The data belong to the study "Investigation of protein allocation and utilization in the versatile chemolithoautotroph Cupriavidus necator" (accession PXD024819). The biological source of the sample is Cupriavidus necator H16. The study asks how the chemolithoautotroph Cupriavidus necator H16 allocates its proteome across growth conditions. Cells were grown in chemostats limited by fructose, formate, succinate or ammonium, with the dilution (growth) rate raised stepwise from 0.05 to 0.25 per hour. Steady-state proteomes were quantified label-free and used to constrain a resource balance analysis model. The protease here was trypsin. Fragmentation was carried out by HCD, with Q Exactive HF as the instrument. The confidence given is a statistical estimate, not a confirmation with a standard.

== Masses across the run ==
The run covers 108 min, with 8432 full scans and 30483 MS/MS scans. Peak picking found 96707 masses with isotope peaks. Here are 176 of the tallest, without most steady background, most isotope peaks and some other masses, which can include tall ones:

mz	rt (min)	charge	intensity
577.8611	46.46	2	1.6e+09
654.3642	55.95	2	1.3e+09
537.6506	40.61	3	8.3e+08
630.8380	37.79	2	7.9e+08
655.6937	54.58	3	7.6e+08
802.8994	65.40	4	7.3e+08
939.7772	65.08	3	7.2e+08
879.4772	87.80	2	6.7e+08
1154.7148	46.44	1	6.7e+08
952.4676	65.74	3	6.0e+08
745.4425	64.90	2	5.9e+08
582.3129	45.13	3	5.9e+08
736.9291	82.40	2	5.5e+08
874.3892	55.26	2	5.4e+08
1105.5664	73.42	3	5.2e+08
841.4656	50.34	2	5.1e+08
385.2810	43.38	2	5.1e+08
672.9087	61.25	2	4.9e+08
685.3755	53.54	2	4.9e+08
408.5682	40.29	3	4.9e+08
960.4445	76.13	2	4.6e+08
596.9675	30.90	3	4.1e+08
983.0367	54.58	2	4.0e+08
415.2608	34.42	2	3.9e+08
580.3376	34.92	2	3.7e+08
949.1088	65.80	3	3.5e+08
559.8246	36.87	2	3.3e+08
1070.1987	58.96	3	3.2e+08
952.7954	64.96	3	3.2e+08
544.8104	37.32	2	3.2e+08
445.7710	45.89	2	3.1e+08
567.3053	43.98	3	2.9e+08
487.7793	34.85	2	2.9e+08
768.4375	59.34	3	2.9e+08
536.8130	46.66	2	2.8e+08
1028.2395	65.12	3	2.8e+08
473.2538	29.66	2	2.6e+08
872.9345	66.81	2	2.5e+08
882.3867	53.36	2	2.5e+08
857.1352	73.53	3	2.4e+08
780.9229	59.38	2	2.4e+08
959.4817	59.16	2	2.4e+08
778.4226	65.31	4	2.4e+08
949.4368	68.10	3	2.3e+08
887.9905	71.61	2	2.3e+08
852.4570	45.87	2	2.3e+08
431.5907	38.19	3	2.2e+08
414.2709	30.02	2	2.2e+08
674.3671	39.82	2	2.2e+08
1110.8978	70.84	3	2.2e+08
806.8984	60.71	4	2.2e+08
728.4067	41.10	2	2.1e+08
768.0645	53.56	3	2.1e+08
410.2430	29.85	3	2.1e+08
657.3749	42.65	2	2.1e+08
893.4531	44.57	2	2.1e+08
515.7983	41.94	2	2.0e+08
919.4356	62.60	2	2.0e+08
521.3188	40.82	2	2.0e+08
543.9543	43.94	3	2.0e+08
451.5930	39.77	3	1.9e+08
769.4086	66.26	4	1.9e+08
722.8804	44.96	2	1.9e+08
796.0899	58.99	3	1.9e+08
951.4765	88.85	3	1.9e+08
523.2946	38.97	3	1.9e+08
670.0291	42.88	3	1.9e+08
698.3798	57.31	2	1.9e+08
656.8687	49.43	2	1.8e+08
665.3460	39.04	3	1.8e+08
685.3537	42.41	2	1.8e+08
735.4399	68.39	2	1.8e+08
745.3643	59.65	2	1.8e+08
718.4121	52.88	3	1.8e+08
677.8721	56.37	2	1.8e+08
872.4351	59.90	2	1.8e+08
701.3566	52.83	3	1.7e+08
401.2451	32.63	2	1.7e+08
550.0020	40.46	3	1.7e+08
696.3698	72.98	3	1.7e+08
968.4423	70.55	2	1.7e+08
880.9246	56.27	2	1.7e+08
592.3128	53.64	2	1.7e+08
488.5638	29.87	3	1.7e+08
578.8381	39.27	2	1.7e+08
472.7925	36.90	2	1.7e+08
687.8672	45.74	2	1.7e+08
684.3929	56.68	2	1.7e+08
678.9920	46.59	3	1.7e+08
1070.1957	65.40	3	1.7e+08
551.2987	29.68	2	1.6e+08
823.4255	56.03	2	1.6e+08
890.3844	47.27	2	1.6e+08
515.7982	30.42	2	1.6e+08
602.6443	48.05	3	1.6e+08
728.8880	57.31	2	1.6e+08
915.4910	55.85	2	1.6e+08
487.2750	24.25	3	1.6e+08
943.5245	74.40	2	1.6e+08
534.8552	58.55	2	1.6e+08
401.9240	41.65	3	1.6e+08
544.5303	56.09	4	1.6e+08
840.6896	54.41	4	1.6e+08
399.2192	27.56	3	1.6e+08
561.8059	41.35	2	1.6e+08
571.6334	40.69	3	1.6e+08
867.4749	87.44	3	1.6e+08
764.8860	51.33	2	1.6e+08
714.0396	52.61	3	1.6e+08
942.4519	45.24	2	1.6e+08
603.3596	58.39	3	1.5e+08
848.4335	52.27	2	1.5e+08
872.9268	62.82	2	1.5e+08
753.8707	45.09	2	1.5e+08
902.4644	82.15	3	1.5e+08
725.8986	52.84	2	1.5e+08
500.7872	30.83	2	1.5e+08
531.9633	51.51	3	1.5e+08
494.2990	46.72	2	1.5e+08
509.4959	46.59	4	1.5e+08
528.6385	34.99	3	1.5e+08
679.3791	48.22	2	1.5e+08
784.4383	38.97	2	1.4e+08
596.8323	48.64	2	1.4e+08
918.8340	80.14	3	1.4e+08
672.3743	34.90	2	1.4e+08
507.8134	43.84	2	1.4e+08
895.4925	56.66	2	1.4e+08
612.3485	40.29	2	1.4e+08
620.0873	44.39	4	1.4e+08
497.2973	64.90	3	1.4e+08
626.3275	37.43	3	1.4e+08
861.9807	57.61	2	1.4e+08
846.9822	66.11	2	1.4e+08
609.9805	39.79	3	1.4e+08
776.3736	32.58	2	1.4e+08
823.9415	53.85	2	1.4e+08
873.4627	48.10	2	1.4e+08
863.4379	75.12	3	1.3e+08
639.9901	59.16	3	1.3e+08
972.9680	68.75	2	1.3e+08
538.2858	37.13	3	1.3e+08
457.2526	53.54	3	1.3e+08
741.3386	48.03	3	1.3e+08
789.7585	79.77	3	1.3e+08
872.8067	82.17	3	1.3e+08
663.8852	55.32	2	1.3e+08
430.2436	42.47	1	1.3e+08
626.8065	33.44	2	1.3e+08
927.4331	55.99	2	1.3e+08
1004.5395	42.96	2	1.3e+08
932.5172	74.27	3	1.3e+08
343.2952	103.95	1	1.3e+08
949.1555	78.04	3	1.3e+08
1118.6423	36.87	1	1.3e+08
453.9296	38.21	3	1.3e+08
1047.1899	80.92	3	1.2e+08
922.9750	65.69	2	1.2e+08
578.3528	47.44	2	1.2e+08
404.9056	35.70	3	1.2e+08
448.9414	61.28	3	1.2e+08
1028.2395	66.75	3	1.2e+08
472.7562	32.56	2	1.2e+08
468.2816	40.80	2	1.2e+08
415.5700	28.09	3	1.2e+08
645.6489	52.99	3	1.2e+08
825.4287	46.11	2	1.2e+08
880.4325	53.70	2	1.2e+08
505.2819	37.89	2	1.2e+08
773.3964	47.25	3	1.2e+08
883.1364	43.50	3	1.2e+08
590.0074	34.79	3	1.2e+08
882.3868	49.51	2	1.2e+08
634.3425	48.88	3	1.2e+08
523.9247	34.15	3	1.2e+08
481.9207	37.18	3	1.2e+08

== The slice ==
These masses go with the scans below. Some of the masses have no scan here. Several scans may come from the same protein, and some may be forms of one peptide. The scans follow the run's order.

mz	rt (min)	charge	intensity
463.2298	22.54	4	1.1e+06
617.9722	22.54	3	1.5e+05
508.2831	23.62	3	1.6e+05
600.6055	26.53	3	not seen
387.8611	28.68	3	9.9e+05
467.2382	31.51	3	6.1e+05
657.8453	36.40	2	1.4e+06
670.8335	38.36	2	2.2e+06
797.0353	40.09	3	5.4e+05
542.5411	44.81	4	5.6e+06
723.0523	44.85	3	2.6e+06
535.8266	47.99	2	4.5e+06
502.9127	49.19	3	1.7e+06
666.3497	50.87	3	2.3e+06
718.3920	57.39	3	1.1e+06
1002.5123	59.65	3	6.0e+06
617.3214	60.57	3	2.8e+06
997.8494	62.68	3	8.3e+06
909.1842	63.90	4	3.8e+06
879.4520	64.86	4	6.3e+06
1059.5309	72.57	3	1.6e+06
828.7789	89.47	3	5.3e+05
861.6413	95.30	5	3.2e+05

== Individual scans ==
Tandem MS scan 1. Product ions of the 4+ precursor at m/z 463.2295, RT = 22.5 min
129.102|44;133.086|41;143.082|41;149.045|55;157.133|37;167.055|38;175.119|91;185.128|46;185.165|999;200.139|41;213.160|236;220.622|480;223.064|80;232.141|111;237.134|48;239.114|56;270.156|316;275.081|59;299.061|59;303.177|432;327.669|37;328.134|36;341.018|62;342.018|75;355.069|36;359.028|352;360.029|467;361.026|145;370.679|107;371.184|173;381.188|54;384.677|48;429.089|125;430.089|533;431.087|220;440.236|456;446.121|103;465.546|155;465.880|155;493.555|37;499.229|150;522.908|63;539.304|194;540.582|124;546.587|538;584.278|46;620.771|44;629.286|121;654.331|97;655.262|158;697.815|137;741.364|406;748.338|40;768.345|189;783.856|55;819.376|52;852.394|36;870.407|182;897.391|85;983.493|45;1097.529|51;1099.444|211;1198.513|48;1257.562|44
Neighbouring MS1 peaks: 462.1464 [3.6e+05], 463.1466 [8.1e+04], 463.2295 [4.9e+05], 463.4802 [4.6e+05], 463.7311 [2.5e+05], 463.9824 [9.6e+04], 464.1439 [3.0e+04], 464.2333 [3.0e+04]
Peptide: VIAATHC(+57.02)NLESDVHAGR, confident
Source protein: Hydrogenase transcriptional regulatory protein HoxA (hoxA, P29267)
Fragment annotation:
- AA internal, 143.08
- IA-CO internal, 157.13
- y(1), 175.12
- IA internal, 185.13
- a(2), 185.17
- b(2), 213.16
- y(4)^2, 220.62
- y(2), 232.14
- VH internal, 237.13
- TH internal, 239.11
- y(5)^2, 270.16
- C(+57.02)N internal, 275.08
- y(3), 303.18
- y(6)^2, 327.67
- y(7)^2, 371.18
- AATH internal, 381.19
- y(4), 440.24
- y(12)^3, 465.55
- y(12)^3 13C, 465.88
- y(13)^3, 499.23
- y(14)^3, 522.91
- y(5), 539.30
- y(15)^3, 546.59
- y(16)^3, 584.28
- y(11)-NH3^2, 620.77
- y(11)^2, 629.29
- y(6), 654.33
- y(12)^2, 697.82
- y(7), 741.36
- y(13)^2, 748.34
- y(14)^2, 783.86
- y(15)^2, 819.38
- y(8)-H2O, 852.39
- y(8), 870.41
- y(9), 983.49
- y(10), 1097.53
- y(11), 1257.56

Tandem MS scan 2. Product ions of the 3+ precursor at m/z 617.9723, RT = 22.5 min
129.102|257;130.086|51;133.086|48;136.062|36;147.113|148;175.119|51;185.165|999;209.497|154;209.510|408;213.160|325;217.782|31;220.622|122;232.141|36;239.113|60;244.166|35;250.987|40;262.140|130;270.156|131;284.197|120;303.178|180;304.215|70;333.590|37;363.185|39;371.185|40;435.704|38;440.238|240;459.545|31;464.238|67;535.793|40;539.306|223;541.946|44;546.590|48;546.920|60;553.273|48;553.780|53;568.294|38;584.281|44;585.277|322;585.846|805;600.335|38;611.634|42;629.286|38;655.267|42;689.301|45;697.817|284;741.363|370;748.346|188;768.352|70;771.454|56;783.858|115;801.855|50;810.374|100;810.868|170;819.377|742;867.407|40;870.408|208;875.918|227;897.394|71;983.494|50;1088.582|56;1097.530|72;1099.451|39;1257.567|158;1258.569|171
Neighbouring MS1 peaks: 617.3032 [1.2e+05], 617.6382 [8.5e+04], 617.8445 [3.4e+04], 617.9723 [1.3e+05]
Peptide: VIAATHC(+57.02)NLESDVHAGR with an M+2 precursor, confident
Source protein: Hydrogenase transcriptional regulatory protein HoxA (hoxA, P29267)
Fragment annotation:
- y(1), 175.12
- a(2), 185.17
- b(2), 213.16
- y(4)^2, 220.62
- y(2), 232.14
- TH internal, 239.11
- y(5)^2, 270.16
- b(3), 284.20
- y(3), 303.18
- y(7)^2, 371.19
- y(8)^2, 435.70
- y(4), 440.24
- y(5), 539.31
- y(15)^3, 546.59
- y(15)^3 13C, 546.92
- y(16)^3, 584.28
- p-NH3^3, 611.63
- y(11)^2, 629.29
- y(12)-NH3^2, 689.30
- y(12)^2, 697.82
- y(7), 741.36
- y(13)^2, 748.35
- y(14)^2, 783.86
- y(15)-H2O^2, 810.37
- y(15)-NH3^2, 810.87
- y(15)^2, 819.38
- b(8), 867.41
- y(8), 870.41
- y(16)^2, 875.92
- y(9), 983.49
- y(10), 1097.53
- y(11), 1257.57
- y(11) 13C, 1258.57

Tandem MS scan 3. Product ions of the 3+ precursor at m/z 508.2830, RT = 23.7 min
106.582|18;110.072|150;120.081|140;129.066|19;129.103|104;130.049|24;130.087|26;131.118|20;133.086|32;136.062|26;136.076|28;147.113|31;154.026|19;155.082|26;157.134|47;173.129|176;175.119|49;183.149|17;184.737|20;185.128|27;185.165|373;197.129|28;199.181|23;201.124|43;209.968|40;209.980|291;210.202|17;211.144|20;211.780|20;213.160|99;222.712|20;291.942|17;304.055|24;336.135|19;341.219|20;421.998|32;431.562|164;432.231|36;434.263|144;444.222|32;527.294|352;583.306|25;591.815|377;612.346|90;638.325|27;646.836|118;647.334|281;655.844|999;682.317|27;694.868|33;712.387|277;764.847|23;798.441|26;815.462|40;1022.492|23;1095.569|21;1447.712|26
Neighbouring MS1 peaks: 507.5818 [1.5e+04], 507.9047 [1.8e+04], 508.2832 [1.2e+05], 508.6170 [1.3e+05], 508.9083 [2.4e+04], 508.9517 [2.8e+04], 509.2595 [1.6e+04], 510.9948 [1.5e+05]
Peptide: VLQEGEVRPVGSPR, confident
Source protein: Hydrogenase transcriptional regulatory protein HoxA (hoxA, P29267)
Fragment annotation:
- y(1), 175.12
- a(2), 185.17
- PV internal, 197.13
- b(2), 213.16
- b(3), 341.22
- y(8)^2, 434.26
- y(10)^2, 527.29
- y(11)-NH3^2, 583.31
- y(11)^2, 591.82
- y(6), 612.35
- y(12)-H2O^2, 646.84
- y(12)-NH3^2, 647.33
- y(12)^2, 655.84
- y(13)^2, 712.39

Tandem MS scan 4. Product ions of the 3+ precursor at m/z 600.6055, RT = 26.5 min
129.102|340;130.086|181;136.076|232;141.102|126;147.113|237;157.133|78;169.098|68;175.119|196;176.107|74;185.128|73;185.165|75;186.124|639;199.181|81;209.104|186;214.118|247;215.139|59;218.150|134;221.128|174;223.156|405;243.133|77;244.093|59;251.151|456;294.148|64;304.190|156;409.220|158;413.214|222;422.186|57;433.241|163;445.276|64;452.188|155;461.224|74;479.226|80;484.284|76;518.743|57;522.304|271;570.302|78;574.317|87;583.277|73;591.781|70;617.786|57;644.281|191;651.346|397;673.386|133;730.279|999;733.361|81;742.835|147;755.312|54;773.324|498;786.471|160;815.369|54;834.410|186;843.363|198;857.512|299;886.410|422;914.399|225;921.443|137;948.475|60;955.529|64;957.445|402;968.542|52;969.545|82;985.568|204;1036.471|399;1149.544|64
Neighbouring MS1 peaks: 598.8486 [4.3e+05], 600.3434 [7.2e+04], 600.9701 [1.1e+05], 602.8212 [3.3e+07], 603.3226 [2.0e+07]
Peptide: HADAGYDIAIEC(+57.02)AHEK, confident
Source protein: Urocanate hydratase (hutU1, Q0K7C9)
Fragment annotation:
- y(1)-H2O, 129.10
- y(1)-NH3, 130.09
- immonium Y, 136.08
- y(1), 147.11
- b(2), 209.10
- DAG internal, 244.09
- y(3), 413.21
- b(8)^2, 422.19
- b(5), 452.19
- y(8)^2, 479.23
- y(5), 644.28
- b(7), 730.28
- y(6)-H2O, 755.31
- y(6), 773.32
- a(8), 815.37
- b(8), 843.36
- y(7), 886.41
- b(9), 914.40
- y(8), 957.45

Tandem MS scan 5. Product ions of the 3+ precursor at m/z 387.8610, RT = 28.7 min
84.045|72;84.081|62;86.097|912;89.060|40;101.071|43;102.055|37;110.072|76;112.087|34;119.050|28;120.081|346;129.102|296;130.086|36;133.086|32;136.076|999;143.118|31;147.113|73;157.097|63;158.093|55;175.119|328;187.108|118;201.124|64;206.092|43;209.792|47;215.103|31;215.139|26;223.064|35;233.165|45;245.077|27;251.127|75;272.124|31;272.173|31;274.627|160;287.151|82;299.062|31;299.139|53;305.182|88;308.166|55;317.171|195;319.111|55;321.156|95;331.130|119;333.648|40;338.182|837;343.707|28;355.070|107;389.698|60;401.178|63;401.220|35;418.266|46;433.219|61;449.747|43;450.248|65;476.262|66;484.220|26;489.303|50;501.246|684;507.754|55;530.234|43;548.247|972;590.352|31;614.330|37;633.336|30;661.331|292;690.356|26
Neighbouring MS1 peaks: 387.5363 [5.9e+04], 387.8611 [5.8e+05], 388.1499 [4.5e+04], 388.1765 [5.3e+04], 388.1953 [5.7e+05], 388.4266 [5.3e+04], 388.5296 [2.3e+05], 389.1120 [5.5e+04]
Peptide: FREDLYYR, confident
Source protein: Hydrogenase transcriptional regulatory protein HoxA (hoxA, P29267) (or a close relative)
Fragment annotation:
- immonium E-H2O, 84.05
- immonium L/I, 86.10
- immonium E, 102.06
- immonium R-NH3, 112.09
- immonium F, 120.08
- immonium Y, 136.08
- y(1)-NH3, 158.09
- y(1), 175.12
- ED internal, 245.08
- y(3)^2, 251.13
- b(4)^2, 274.63
- b(2)-NH3, 287.15
- y(2)-NH3, 321.16
- y(2), 338.18
- RED internal, 401.18
- b(3), 433.22
- y(3)-NH3, 484.22
- y(3), 501.25
- y(7)^2, 507.75
- b(4)-H2O, 530.23
- b(4), 548.25
- y(4), 614.33
- a(5), 633.34
- b(5), 661.33

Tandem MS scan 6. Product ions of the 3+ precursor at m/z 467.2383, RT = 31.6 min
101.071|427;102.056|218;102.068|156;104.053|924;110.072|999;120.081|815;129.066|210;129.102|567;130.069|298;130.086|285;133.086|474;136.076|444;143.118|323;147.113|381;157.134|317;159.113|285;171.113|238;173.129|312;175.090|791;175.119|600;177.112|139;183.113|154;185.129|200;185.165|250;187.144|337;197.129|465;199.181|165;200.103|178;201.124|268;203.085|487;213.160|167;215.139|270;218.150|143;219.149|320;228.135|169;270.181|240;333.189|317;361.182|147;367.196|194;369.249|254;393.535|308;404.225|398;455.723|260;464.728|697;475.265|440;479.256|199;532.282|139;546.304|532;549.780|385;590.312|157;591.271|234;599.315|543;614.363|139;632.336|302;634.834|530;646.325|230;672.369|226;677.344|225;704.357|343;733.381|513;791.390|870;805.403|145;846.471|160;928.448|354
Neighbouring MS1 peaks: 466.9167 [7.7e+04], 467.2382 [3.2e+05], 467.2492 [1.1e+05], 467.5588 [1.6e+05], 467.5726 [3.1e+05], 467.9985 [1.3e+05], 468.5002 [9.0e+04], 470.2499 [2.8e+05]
Peptide: MAVGLHSLTEGER, confident
Source protein: ABC transporter ATP-binding protein (H16_A3294, Q0K6K3)
Fragment annotation:
- immonium E, 102.06
- immonium M, 104.05
- immonium H, 110.07
- a(2), 175.09
- y(1), 175.12
- b(2), 203.09
- AVG internal, 228.14
- VGL internal, 270.18
- y(3), 361.18
- y(8)-H2O^2, 455.72
- y(8)^2, 464.73
- y(10)^2, 549.78
- y(11)-H2O^2, 590.31
- y(5), 591.27
- y(11)^2, 599.32
- y(12)^2, 634.83
- y(6), 704.36
- y(7), 791.39
- y(8), 928.45

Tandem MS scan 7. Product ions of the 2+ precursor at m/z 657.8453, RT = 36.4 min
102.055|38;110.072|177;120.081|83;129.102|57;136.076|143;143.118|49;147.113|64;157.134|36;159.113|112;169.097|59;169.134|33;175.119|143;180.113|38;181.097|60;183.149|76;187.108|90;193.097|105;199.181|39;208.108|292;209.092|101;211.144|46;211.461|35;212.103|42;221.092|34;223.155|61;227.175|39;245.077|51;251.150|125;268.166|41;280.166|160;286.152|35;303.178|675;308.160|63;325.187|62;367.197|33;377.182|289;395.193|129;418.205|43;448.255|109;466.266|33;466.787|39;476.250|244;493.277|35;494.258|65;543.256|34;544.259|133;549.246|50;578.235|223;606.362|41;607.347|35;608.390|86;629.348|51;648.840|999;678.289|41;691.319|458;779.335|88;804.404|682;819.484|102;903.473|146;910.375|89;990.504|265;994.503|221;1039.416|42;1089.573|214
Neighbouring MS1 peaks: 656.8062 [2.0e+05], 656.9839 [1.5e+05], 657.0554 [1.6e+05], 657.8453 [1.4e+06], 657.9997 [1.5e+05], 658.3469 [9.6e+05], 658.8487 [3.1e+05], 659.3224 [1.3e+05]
Peptide: QPVSVILC(+57.02)DQR, confident
Source protein: Hydrogenase transcriptional regulatory protein HoxA (hoxA, P29267)
Fragment annotation:
- VS-CO internal, 159.11
- VS-H2O internal, 169.10
- y(1), 175.12
- VS internal, 187.11
- IL-CO internal, 199.18
- b(2)-H2O, 208.11
- b(2)-NH3, 209.09
- IL internal, 227.18
- y(2)-NH3, 286.15
- y(2), 303.18
- b(3)-NH3, 308.16
- b(3), 325.19
- b(4)-NH3, 395.19
- y(3), 418.21
- b(5)-H2O, 493.28
- b(5)-NH3, 494.26
- y(4), 578.24
- b(6)-H2O, 606.36
- b(6)-NH3, 607.35
- p-H2O^2, 648.84
- y(5), 691.32
- y(6), 804.40
- y(7), 903.47
- y(8), 990.50
- b(9)-H2O, 994.50
- y(9), 1089.57

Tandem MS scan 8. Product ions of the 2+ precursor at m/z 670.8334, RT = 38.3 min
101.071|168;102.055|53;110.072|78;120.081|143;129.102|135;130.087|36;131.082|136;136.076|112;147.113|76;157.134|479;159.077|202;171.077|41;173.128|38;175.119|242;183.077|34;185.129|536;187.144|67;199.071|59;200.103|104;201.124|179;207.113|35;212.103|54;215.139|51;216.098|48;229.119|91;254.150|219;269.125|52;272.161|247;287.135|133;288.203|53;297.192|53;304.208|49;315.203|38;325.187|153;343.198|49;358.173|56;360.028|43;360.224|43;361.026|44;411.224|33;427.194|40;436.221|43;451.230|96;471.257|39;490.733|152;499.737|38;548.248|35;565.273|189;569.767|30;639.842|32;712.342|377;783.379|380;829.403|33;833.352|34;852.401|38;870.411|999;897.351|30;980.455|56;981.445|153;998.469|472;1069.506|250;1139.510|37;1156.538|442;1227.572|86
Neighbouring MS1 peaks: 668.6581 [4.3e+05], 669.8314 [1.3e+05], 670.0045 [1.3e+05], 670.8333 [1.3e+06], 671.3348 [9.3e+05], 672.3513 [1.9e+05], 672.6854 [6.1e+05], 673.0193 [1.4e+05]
Peptide: LASAQSAFNFER, confident
Source protein: Hydrogenase transcriptional regulatory protein HoxA (hoxA, P29267)
Fragment annotation:
- immonium Q, 101.07
- immonium E, 102.06
- immonium F, 120.08
- AS-CO internal, 131.08
- a(2), 157.13
- AS internal, 159.08
- y(1), 175.12
- b(2), 185.13
- AQ internal, 200.10
- QS internal, 216.10
- b(3)-H2O, 254.15
- b(3), 272.16
- y(2)-NH3, 287.14
- a(4), 315.20
- b(4)-H2O, 325.19
- b(4), 343.20
- ASAQ internal, 358.17
- y(7)-NH3^2, 427.19
- y(3), 451.23
- b(5), 471.26
- y(8)-H2O^2, 490.73
- y(8)^2, 499.74
- y(4)-NH3, 548.25
- y(4), 565.27
- y(10)-H2O^2, 569.77
- y(5), 712.34
- y(6), 783.38
- y(7)-H2O, 852.40
- y(7), 870.41
- y(8)-H2O, 980.46
- y(8)-NH3, 981.45
- y(8), 998.47
- y(9), 1069.51
- y(10)-NH3, 1139.51
- y(10), 1156.54
- y(11), 1227.57

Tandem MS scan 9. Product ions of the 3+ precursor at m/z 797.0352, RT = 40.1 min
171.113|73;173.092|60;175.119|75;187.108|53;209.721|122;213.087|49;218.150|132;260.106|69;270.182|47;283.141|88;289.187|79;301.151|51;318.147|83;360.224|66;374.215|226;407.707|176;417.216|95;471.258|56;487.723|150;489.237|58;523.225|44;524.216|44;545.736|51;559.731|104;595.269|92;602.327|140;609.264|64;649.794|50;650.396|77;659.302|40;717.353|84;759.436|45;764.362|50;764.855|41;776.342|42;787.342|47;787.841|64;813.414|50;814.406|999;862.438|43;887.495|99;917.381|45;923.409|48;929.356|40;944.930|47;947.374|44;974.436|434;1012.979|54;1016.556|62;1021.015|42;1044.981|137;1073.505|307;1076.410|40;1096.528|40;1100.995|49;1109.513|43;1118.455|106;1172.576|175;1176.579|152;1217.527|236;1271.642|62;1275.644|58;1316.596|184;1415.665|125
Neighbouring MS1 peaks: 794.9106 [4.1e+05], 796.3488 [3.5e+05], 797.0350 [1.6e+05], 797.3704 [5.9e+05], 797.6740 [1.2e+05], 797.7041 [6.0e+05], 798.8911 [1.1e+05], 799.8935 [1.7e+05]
Peptide: ATQAEM(+15.99)FDHAVVVC(+57.02)PDLDAGAR, confident
Source protein: Putative glyoxalase (Bleomycin resistance protein), dioxygenase superfamily (H16_A3050, Q0K796)
Fragment annotation:
- AV internal, 171.11
- b(2), 173.09
- y(1), 175.12
- PD internal, 213.09
- VC(+57.02) internal, 260.11
- AVV internal, 270.18
- b(3)-H2O, 283.14
- b(3), 301.15
- y(4), 374.22
- y(8)^2, 407.71
- y(9)^2, 487.72
- y(5), 489.24
- b(9)^2, 524.22
- b(10)^2, 559.73
- y(6), 602.33
- b(11)^2, 609.26
- b(12)-H2O^2, 649.79
- y(7), 717.35
- y(8), 814.41
- y(17)^2, 944.93
- y(9), 974.44
- y(19)-CH4SO^2, 1012.98
- y(19)^2, 1044.98
- y(10), 1073.51
- b(10), 1118.46
- y(11), 1172.58
- b(11), 1217.53
- y(12), 1271.64
- b(12), 1316.60
- b(13), 1415.67

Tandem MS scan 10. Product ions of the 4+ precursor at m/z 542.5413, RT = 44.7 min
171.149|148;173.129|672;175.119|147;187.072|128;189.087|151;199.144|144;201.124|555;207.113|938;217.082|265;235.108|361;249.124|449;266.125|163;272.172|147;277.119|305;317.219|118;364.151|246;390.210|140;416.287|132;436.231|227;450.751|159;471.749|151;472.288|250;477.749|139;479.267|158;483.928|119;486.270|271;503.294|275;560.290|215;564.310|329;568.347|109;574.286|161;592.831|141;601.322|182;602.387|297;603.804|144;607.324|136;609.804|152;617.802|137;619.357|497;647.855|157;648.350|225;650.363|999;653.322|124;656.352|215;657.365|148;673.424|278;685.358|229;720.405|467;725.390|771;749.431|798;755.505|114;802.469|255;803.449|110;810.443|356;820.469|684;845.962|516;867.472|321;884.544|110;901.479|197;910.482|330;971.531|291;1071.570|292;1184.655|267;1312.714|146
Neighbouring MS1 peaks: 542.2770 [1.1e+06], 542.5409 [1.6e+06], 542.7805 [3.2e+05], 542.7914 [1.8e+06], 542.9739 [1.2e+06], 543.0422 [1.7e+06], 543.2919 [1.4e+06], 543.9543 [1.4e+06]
Peptide: LSFEAGIHQLGGHAVFLNTR, confident
Source protein: Ornithine carbamoyltransferase (argF, Q0K783)
Fragment annotation:
- a(2), 173.13
- y(1), 175.12
- b(2), 201.12
- SF-CO internal, 207.11
- SF internal, 235.11
- FE-CO internal, 249.12
- HQ internal, 266.13
- FE internal, 277.12
- y(3), 390.21
- GIHQ internal, 436.23
- y(8)^2, 479.27
- y(13)^3, 483.93
- y(4)-NH3, 486.27
- y(4), 503.29
- y(16)^3, 564.31
- y(11)^2, 592.83
- y(17)^3, 607.32
- y(12)-H2O^2, 647.86
- y(12)-NH3^2, 648.35
- y(5), 650.36
- y(18)^3, 656.35
- y(19)^3, 685.36
- y(13)^2, 725.39
- y(6), 749.43
- y(7)-NH3, 803.45
- y(15)^2, 810.44
- y(7), 820.47
- y(16)^2, 845.96
- y(17)-H2O^2, 901.48
- y(17)^2, 910.48
- y(10), 1071.57
- y(11), 1184.66
- y(12), 1312.71
Probably mixed in: TDFTFTVPR (2+), giving b(2) 217.08, y(2) 272.17, b(3) 364.15, y(4) 472.29, y(5) 619.36, y(6) 720.41, y(7) 867.47

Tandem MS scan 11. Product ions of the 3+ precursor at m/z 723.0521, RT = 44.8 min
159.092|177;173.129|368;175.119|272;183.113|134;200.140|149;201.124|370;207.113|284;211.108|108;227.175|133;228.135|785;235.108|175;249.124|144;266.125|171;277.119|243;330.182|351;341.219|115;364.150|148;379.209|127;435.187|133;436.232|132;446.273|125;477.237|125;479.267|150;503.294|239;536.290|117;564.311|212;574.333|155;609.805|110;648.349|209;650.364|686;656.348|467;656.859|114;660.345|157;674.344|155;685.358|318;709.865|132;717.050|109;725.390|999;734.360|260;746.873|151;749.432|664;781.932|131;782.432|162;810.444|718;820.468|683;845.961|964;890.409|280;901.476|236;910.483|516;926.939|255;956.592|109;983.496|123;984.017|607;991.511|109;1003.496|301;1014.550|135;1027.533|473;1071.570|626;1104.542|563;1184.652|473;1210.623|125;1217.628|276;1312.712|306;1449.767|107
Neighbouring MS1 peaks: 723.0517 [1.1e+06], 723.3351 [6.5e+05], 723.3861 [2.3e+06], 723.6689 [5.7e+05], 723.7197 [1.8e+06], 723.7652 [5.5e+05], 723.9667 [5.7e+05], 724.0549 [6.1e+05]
Same neutral mass as scan 10, in a different charge state and at about the same time. Recurring here: scan 10's y(11), y(12), y(13)^2, y(15)^2, y(16)^2, y(17)^2, y(18)^3 and y(19)^3.
Peptide: LSFEAGIHQLGGHAVFLNTR, confident
Source protein: Ornithine carbamoyltransferase (argF, Q0K783)
Fragment annotation:
- a(2), 173.13
- y(1), 175.12
- b(2)-H2O, 183.11
- b(2), 201.12
- SF-CO internal, 207.11
- SF internal, 235.11
- FE-CO internal, 249.12
- HQ internal, 266.13
- FE internal, 277.12
- b(3)-H2O, 330.18
- SFE internal, 364.15
- IHQ internal, 379.21
- SFEA internal, 435.19
- GIHQ internal, 436.23
- b(4), 477.24
- y(8)^2, 479.27
- y(4), 503.29
- y(10)^2, 536.29
- y(12)-NH3^2, 648.35
- y(5), 650.36
- y(18)^3, 656.35
- y(12)^2, 656.86
- b(13)^2, 674.34
- y(19)^3, 685.36
- b(14)^2, 709.87
- p-H2O^3, 717.05
- y(13)^2, 725.39
- y(6), 749.43
- y(14)^2, 781.93
- y(14)^2 13C, 782.43
- y(15)^2, 810.44
- y(7), 820.47
- y(16)^2, 845.96
- y(17)-H2O^2, 901.48
- y(17)^2, 910.48
- b(9), 983.50
- y(18)^2, 984.02
- y(9), 1014.55
- y(19)^2, 1027.53
- y(10), 1071.57
- y(11), 1184.65
- b(12), 1210.62
- y(12), 1312.71
- y(13), 1449.77
Probably mixed in: INITLNELEEEK (2+), giving b(2) 228.14, b(3) 341.22, y(7) 890.41, y(8) 1003.50, y(9) 1104.54, y(10) 1217.63

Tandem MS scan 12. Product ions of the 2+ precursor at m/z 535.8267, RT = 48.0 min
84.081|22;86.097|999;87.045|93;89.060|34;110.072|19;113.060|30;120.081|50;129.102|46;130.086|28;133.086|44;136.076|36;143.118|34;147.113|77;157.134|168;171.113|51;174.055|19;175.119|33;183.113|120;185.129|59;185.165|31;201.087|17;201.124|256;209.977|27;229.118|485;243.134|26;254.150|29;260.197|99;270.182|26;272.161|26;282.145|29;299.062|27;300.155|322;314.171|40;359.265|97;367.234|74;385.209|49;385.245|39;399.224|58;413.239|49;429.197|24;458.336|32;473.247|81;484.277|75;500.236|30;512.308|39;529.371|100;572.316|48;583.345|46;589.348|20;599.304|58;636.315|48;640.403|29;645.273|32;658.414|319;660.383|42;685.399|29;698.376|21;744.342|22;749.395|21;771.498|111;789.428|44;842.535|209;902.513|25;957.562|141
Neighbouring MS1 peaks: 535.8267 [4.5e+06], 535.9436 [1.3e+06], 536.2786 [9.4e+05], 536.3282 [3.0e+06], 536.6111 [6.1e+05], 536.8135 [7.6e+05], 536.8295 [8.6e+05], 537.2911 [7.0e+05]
Peptide: LDAIEAVVLK, confident
Source protein: Hydrogenase transcriptional regulatory protein HoxA (hoxA, P29267)
Fragment annotation:
- immonium K-NH3, 84.08
- immonium L/I, 86.10
- y(1)-H2O, 129.10
- y(1)-NH3, 130.09
- AV-CO internal, 143.12
- y(1), 147.11
- AI-CO internal, 157.13
- AV internal, 171.11
- AI internal, 185.13
- EA internal, 201.09
- a(2), 201.12
- b(2), 229.12
- IE internal, 243.13
- y(2), 260.20
- AVV internal, 270.18
- a(3), 272.16
- b(3)-H2O, 282.15
- b(3), 300.16
- AIE internal, 314.17
- y(3), 359.27
- AIEA internal, 385.21
- a(4), 385.25
- EAVV internal, 399.22
- b(4), 413.24
- DAIE internal, 429.20
- y(4), 458.34
- y(5), 529.37
- y(6)-H2O, 640.40
- y(6), 658.41
- y(7), 771.50
- y(8), 842.54
- y(9), 957.56
Probably mixed in: VSDIDDVILVGGM(+15.99)TR (3+), giving y(1) 175.12, y(6) 636.32, b(6) 645.27, b(7) 744.34, y(7) 749.40

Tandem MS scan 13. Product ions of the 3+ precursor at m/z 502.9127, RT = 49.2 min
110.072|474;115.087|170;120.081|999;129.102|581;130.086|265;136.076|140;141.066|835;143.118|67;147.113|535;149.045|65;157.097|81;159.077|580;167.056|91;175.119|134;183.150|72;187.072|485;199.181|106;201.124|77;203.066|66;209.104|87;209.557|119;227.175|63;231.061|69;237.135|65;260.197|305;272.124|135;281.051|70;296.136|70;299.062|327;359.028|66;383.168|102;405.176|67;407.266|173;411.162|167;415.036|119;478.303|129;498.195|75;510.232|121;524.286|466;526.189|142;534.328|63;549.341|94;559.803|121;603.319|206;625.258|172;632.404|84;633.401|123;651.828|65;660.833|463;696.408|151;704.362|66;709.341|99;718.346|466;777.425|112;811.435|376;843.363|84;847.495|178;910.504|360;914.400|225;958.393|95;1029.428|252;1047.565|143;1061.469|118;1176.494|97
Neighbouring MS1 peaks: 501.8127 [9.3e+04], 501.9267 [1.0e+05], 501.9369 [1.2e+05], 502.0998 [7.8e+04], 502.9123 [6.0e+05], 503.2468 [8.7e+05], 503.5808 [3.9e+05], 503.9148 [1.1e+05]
Peptide: ADDSAHVDFAAFLK, confident
Source protein: adenosylhomocysteine nucleosidase (pfs, Q0K6G5)
Fragment annotation:
- immonium H, 110.07
- immonium F, 120.08
- y(1)-H2O, 129.10
- y(1)-NH3, 130.09
- y(1), 147.11
- a(2), 159.08
- b(2), 187.07
- DS internal, 203.07
- AH internal, 209.10
- DD internal, 231.06
- HV internal, 237.14
- y(2), 260.20
- SAH internal, 296.14
- DFAA internal, 405.18
- y(3), 407.27
- DSAH internal, 411.16
- y(4), 478.30
- y(9)^2, 524.29
- y(5), 549.34
- y(10)^2, 559.80
- y(11)^2, 603.32
- y(12)-H2O^2, 651.83
- y(12)^2, 660.83
- y(6), 696.41
- y(13)-H2O^2, 709.34
- y(13)^2, 718.35
- y(7), 811.44
- y(8), 910.50
- b(9), 958.39
- b(10), 1029.43
- y(9), 1047.57

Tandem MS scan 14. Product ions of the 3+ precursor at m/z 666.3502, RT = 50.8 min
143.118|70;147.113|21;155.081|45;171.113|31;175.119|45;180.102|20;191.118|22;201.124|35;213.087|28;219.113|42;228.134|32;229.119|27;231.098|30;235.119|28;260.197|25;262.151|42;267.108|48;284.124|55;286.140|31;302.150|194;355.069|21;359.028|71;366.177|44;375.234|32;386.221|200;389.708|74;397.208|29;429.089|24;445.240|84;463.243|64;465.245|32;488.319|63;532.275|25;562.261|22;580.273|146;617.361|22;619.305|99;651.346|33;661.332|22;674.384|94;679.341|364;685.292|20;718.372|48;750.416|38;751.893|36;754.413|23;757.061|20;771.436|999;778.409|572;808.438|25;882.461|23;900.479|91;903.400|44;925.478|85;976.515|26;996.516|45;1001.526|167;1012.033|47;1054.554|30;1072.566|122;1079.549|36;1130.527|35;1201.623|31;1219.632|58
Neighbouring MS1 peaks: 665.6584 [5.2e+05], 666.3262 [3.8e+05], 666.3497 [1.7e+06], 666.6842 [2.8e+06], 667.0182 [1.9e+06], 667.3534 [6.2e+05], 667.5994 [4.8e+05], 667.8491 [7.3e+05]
Peptide: HEVVDVVFATEPGELISR, confident
Source protein: PGDYG protein (H16_A0242, Q0KF27)
Fragment annotation:
- PG internal, 155.08
- y(1), 175.12
- FA-CO internal, 191.12
- IS internal, 201.12
- TE-H2O internal, 213.09
- FA internal, 219.11
- EV internal, 229.12
- TE internal, 231.10
- y(2), 262.15
- b(2), 267.11
- EPG internal, 284.12
- b(3), 366.18
- y(3), 375.23
- y(7)^2, 386.22
- b(7)^2, 389.71
- PGEL internal, 397.21
- b(8)^2, 463.24
- b(4), 465.25
- y(4), 488.32
- b(5)-H2O, 562.26
- b(5), 580.27
- y(5), 617.36
- y(12)-NH3^2, 651.35
- b(6)-H2O, 661.33
- y(6), 674.38
- b(6), 679.34
- a(7), 750.42
- y(7)-NH3, 754.41
- y(7), 771.44
- b(7), 778.41
- y(8)-H2O, 882.46
- y(8), 900.48
- b(8), 925.48
- b(9), 996.52
- y(9), 1001.53
- y(10)-H2O, 1054.55
- y(10), 1072.57
- b(10)-H2O, 1079.55
- y(11)-H2O, 1201.62
- y(11), 1219.63

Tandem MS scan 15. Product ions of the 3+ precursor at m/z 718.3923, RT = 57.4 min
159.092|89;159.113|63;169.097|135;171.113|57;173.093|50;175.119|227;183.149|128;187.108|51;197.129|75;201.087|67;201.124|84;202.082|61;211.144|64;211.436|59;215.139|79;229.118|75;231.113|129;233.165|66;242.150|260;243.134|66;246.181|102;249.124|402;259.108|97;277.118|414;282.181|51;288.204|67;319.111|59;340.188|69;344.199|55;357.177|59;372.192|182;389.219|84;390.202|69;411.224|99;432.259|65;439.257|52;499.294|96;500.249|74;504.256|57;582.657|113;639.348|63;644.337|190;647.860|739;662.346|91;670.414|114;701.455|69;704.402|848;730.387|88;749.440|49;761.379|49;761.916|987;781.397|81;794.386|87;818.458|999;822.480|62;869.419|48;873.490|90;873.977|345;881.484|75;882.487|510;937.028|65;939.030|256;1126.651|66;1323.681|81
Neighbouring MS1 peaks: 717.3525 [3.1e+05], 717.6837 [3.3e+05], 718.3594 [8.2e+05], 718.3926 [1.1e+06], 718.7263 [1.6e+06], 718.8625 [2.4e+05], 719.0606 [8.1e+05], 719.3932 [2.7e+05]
Peptide: EFLQLDLPAEVPREVLER, fairly confident
Source protein: adenosylhomocysteine nucleosidase (pfs, Q0K6G5)
Fragment annotation:
- PA internal, 169.10
- AE-CO internal, 173.09
- y(1), 175.12
- LP-CO internal, 183.15
- VP internal, 197.13
- AE internal, 201.09
- LD-CO internal, 201.12
- LP internal, 211.14
- LE-CO internal, 215.14
- LD internal, 229.12
- LQ internal, 242.15
- LE internal, 243.13
- a(2), 249.12
- b(2)-H2O, 259.11
- b(2), 277.12
- LPA internal, 282.18
- QLD internal, 357.18
- b(3)-H2O, 372.19
- FLQ internal, 389.22
- b(3), 390.20
- LPAE internal, 411.22
- LDLP internal, 439.26
- y(8)^2, 499.29
- b(4)-H2O, 500.25
- y(11)-NH3^2, 639.35
- y(11)^2, 647.86
- y(12)^2, 704.40
- y(13)^2, 761.92
- y(14)^2, 818.46
- y(15)-H2O^2, 873.49
- y(15)-NH3^2, 873.98
- y(7)-NH3, 881.48
- y(15)^2, 882.49
- y(16)^2, 939.03

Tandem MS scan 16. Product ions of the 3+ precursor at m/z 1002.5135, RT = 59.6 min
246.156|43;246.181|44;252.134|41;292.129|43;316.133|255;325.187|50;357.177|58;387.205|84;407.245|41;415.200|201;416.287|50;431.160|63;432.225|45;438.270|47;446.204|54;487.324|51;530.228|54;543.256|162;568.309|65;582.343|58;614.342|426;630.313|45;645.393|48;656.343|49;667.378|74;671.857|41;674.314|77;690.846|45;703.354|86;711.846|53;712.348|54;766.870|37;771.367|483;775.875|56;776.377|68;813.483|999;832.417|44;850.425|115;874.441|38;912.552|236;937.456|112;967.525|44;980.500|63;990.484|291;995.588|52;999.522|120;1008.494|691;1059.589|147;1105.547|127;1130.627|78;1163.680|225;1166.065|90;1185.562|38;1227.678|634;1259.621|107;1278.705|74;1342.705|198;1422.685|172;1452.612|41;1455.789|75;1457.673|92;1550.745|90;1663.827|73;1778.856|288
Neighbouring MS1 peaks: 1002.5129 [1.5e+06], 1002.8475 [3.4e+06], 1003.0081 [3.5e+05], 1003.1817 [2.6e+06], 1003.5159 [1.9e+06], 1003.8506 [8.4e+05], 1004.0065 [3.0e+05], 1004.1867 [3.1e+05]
Peptide: LGFTFHFSAPPGYQLDPAM(+15.99)VPASAAGLVK, confident
Source protein: Ornithine carbamoyltransferase (argF, Q0K783)
Fragment annotation:
- y(2), 246.18
- PPG internal, 252.13
- YQ internal, 292.13
- PAM(+15.99) internal, 316.13
- QLD internal, 357.18
- y(9)^2, 407.25
- PPGY internal, 415.20
- y(4), 416.29
- DPAM(+15.99) internal, 431.16
- PGYQ internal, 446.20
- y(5), 487.32
- PPGYQ internal, 543.26
- y(13)-CH4SO^2, 582.34
- y(13)^2, 614.34
- b(12)^2, 630.31
- y(7), 645.39
- PPGYQL internal, 656.34
- y(14)^2, 671.86
- PGYQLD internal, 674.31
- b(6), 703.35
- b(13)^2, 711.85
- b(13)^2 13C, 712.35
- b(14)-H2O^2, 766.87
- b(14)^2, 775.88
- b(14)^2 13C, 776.38
- y(9), 813.48
- b(15)^2, 832.42
- b(7), 850.43
- y(10), 912.55
- b(8), 937.46
- y(20)-CH4SO^2, 967.53
- a(9), 980.50
- b(9)-H2O, 990.48
- y(11)-CH4SO, 995.59
- y(20)^2, 999.52
- b(9), 1008.49
- y(11), 1059.59
- b(10), 1105.55
- y(12), 1130.63
- y(13)-CH4SO, 1163.68
- y(13), 1227.68
- b(12), 1259.62
- y(14)-CH4SO, 1278.71
- y(14), 1342.71
- b(13), 1422.69
- y(15), 1455.79
- b(14), 1550.75
- b(15), 1663.83
- b(16), 1778.86

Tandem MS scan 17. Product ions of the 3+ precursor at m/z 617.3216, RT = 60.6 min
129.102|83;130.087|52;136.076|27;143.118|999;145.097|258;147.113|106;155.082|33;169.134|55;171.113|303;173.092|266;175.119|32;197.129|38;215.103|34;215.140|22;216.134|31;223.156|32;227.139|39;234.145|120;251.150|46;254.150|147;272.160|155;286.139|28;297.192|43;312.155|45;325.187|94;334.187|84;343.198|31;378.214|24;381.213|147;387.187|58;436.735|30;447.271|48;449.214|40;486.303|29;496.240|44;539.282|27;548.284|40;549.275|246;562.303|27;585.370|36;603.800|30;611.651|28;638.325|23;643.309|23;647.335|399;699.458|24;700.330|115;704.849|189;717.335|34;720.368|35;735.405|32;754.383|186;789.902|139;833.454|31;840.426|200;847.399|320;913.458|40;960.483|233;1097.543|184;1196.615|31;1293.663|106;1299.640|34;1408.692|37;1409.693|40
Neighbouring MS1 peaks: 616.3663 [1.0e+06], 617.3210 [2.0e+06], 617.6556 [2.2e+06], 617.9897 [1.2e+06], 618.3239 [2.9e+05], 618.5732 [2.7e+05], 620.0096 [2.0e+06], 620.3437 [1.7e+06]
Peptide: GITAVDPVHIFGFDFSK, confident
Source protein: ABC transporter ATP-binding protein (livM2, Q0K7B8)
Fragment annotation:
- y(1)-H2O, 129.10
- y(1)-NH3, 130.09
- a(2), 143.12
- TA-CO internal, 145.10
- y(1), 147.11
- TA-H2O internal, 155.08
- PV-CO internal, 169.13
- b(2), 171.11
- TA internal, 173.09
- PV internal, 197.13
- VD internal, 215.10
- IT internal, 215.14
- y(2)-H2O, 216.13
- HI-CO internal, 223.16
- y(2), 234.15
- HI internal, 251.15
- b(3)-H2O, 254.15
- b(3), 272.16
- AVD internal, 286.14
- VDP internal, 312.16
- b(4)-H2O, 325.19
- PVH internal, 334.19
- b(4), 343.20
- y(3), 381.21
- TAVD internal, 387.19
- b(9)-H2O^2, 436.74
- PVHI internal, 447.27
- DPVH internal, 449.21
- y(4), 496.24
- b(6)-H2O, 539.28
- y(9)^2, 549.28
- p-NH3^3, 611.65
- y(11)-H2O^2, 638.33
- y(5), 643.31
- y(11)^2, 647.34
- y(6), 700.33
- y(12)^2, 704.85
- b(8)-H2O, 735.41
- y(13)^2, 754.38
- y(14)^2, 789.90
- y(15)^2, 840.43
- y(7), 847.40
- y(8), 960.48
- y(9), 1097.54
- y(10), 1196.62
- y(11), 1293.66
- y(12), 1408.69
- y(12) 13C, 1409.69

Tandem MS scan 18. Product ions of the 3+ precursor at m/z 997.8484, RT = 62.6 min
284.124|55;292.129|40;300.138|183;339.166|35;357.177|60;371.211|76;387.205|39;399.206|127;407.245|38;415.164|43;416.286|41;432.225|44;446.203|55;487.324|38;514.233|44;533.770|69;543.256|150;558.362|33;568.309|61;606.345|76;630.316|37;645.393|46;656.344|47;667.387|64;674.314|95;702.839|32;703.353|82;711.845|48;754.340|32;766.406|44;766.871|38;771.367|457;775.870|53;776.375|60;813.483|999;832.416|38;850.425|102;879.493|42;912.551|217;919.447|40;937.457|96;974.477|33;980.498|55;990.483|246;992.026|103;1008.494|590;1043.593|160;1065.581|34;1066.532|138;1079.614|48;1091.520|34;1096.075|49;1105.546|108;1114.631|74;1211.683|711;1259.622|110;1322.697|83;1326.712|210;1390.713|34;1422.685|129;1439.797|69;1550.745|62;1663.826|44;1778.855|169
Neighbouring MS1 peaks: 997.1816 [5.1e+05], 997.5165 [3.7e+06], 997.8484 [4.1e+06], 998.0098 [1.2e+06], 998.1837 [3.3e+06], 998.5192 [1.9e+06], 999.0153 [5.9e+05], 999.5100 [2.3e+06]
Peptide: LGFTFHFSAPPGYQLDPAMVPASAAGLVK with an M+2 precursor, confident
Source protein: Ornithine carbamoyltransferase (argF, Q0K783)
Fragment annotation:
- DPA internal, 284.12
- YQ internal, 292.13
- PAM internal, 300.14
- QLD internal, 357.18
- PAMV internal, 399.21
- y(9)^2, 407.25
- DPAM internal, 415.16
- y(4), 416.29
- PGYQ internal, 446.20
- y(5), 487.32
- PPGYQ internal, 543.26
- y(6), 558.36
- y(13)^2, 606.35
- b(12)^2, 630.32
- y(7), 645.39
- PPGYQL internal, 656.34
- PGYQLD internal, 674.31
- b(13)-H2O^2, 702.84
- b(6), 703.35
- b(13)^2, 711.85
- b(14)-H2O^2, 766.87
- b(14)^2, 775.87
- b(14)^2 13C, 776.38
- y(9), 813.48
- b(15)^2, 832.42
- b(7), 850.43
- y(10), 912.55
- b(8)-H2O, 919.45
- b(8), 937.46
- a(9), 980.50
- b(9)-H2O, 990.48
- b(9), 1008.49
- y(11), 1043.59
- b(10), 1105.55
- y(12), 1114.63
- y(13), 1211.68
- b(12), 1259.62
- y(14), 1326.71
- b(13), 1422.69
- y(15), 1439.80
- b(14), 1550.75
- b(15), 1663.83
- b(16), 1778.86

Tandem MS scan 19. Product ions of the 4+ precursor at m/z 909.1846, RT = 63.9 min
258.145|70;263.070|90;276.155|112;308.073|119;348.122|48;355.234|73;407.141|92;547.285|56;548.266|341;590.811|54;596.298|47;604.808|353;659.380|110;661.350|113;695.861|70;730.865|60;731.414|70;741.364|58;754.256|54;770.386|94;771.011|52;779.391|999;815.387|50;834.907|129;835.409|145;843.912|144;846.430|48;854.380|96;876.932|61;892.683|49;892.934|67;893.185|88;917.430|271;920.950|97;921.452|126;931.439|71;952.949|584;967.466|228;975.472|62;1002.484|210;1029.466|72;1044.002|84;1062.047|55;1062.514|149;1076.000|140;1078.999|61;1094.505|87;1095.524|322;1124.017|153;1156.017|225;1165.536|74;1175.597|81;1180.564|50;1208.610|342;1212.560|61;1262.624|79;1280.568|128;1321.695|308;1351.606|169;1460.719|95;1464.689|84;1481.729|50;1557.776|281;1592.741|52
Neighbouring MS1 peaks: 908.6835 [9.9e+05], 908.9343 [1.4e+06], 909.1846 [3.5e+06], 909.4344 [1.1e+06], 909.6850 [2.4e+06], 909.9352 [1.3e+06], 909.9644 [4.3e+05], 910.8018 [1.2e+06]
Peptide: VFDDPLTAC(+57.02)QGASLVTTDVWTSMGFEAENDARK with an M+2 precursor, tentative
Source protein: Ornithine carbamoyltransferase (argF, Q0K783), if the peptide is right
Fragment annotation:
- b(7)-H2O, 770.39
- y(18)^2, 1029.47
- y(19)^2, 1079.00
- y(27)-NH3^2, 1464.69

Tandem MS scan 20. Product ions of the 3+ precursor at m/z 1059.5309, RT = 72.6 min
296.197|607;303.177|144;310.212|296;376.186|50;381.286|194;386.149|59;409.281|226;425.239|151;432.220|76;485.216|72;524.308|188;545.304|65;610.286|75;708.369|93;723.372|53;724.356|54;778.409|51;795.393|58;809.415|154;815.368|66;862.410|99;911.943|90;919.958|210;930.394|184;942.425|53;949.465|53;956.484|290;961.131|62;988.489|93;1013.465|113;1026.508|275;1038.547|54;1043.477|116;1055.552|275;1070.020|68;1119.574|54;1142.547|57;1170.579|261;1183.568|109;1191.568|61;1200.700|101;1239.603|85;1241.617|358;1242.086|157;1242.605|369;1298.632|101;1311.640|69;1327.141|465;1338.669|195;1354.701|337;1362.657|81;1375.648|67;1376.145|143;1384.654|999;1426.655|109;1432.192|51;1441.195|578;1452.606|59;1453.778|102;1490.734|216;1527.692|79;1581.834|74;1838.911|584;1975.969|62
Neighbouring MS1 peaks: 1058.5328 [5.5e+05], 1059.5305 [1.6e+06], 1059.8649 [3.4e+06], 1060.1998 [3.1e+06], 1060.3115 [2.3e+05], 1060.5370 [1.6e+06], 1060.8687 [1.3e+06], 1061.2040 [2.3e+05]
Peptide: VPVIN(+0.98)GLTNEYHPC(+57.02)QVLADVFTYIEQR, confident
Source protein: Ornithine carbamoyltransferase (argF, Q0K783)
Fragment annotation:
- b(3), 296.20
- y(2), 303.18
- PVI internal, 310.21
- a(4), 381.29
- PC(+57.02)Q internal, 386.15
- b(4), 409.28
- PVIN(+0.98) internal, 425.24
- y(3), 432.22
- PC(+57.02)QV internal, 485.22
- b(5), 524.31
- y(4), 545.30
- y(5), 708.37
- y(6), 809.42
- b(15)^2, 862.41
- b(16)^2, 911.94
- y(15)^2, 919.96
- y(7), 956.48
- y(24)^3, 961.13
- y(16)^2, 988.49
- y(26)^3, 1026.51
- b(10), 1038.55
- y(8), 1055.55
- y(17)^2, 1070.02
- y(9), 1170.58
- y(19)^2, 1191.57
- y(10), 1241.62
- y(20)^2, 1242.09
- y(21)^2, 1298.63
- y(22)^2, 1327.14
- b(12), 1338.67
- y(11), 1354.70
- y(23)-H2O^2, 1375.65
- y(23)-NH3^2, 1376.15
- y(23)^2, 1384.65
- y(24)-H2O^2, 1432.19
- y(24)^2, 1441.20
- y(12), 1453.78
- y(25)^2, 1490.73
- y(13), 1581.83
- y(15), 1838.91
- y(16), 1975.97

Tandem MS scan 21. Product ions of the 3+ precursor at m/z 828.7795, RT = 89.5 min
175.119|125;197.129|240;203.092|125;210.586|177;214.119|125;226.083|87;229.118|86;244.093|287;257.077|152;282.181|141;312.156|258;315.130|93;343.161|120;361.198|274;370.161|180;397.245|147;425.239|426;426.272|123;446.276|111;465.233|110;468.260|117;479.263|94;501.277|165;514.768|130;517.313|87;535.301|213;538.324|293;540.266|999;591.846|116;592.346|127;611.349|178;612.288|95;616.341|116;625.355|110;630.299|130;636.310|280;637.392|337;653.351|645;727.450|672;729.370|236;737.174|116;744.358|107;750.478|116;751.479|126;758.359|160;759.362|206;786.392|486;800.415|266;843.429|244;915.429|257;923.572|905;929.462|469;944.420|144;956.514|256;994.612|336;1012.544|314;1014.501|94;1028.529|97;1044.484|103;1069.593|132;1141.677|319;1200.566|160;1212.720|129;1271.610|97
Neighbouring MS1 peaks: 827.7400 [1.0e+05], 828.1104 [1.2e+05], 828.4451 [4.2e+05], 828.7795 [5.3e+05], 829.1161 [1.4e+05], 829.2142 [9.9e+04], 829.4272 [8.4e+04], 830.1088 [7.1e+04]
Peptide: not identified

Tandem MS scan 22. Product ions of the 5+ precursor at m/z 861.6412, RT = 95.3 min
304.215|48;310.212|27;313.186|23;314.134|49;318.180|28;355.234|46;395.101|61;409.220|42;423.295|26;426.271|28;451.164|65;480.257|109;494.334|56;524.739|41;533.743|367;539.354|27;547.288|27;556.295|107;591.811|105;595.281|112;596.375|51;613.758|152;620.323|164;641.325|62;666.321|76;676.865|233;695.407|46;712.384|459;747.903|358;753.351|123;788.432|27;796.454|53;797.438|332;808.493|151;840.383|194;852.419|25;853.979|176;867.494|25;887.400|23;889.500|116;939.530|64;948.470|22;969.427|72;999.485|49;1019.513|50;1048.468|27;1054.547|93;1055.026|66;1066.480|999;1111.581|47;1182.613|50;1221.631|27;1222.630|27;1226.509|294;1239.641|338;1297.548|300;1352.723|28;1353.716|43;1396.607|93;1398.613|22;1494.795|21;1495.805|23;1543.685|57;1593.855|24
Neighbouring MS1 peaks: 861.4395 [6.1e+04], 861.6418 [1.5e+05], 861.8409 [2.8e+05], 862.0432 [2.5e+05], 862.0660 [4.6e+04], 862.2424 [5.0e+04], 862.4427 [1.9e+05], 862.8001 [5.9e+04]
Peptide: no peptide assigned

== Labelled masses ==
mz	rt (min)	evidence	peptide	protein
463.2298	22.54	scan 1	VIAATHC(+57.02)NLESDVHAGR	hoxA
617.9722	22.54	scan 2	VIAATHC(+57.02)NLESDVHAGR with an M+2 precursor	hoxA
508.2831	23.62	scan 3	VLQEGEVRPVGSPR	hoxA
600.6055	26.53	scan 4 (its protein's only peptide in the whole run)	HADAGYDIAIEC(+57.02)AHEK	hutU1 (rests on one peptide)
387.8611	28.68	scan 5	FREDLYYR	hoxA (or a close relative)
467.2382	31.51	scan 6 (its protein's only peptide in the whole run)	MAVGLHSLTEGER	ABC transporter ATP-binding protein (Q0K6K3) (rests on one peptide)
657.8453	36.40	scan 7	QPVSVILC(+57.02)DQR	hoxA
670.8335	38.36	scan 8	LASAQSAFNFER	hoxA
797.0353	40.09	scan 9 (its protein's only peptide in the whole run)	ATQAEM(+15.99)FDHAVVVC(+57.02)PDLDAGAR	Putative glyoxalase (Bleomycin resistance protein), dioxygenase superfamily (Q0K796) (rests on one peptide)
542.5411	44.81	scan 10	LSFEAGIHQLGGHAVFLNTR	argF
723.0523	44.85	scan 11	LSFEAGIHQLGGHAVFLNTR	argF
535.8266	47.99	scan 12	LDAIEAVVLK	hoxA
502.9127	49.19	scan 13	ADDSAHVDFAAFLK	pfs
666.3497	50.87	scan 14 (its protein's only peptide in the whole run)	HEVVDVVFATEPGELISR	PGDYG protein (Q0KF27) (rests on one peptide)
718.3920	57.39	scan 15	EFLQLDLPAEVPREVLER	pfs
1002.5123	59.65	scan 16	LGFTFHFSAPPGYQLDPAM(+15.99)VPASAAGLVK	argF
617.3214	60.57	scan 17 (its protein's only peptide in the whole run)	GITAVDPVHIFGFDFSK	livM2 (rests on one peptide)
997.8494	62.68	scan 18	LGFTFHFSAPPGYQLDPAMVPASAAGLVK with an M+2 precursor	argF
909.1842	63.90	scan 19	VFDDPLTAC(+57.02)QGASLVTTDVWTSMGFEAENDARK with an M+2 precursor (uncertain)	argF, if the peptide is right
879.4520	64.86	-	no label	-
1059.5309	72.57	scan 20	VPVIN(+0.98)GLTNEYHPC(+57.02)QVLADVFTYIEQR	argF
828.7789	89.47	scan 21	no label	-
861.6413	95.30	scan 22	no label	-

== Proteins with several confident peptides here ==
- Scans 1, 2, 3, 5, 7, 8 and 12: 6 peptides of Hydrogenase transcriptional regulatory protein HoxA (hoxA, P29267). These scans cover residues 47-57, 152-163, 280-293, 301-325 and 437-446 of its 482 residues. 1 of the peptides could also come from a close relative.
- Scans 10, 11, 16, 18 and 20: 3 peptides of Ornithine carbamoyltransferase (argF, Q0K783). These scans cover residues 61-80, 123-149 and 177-205 of its 307 residues. Scan 19 may belong here too.
- Scans 13 and 15: 2 peptides of adenosylhomocysteine nucleosidase (pfs, Q0K6G5). These scans cover residues 148-165 and 232-245 of its 275 residues.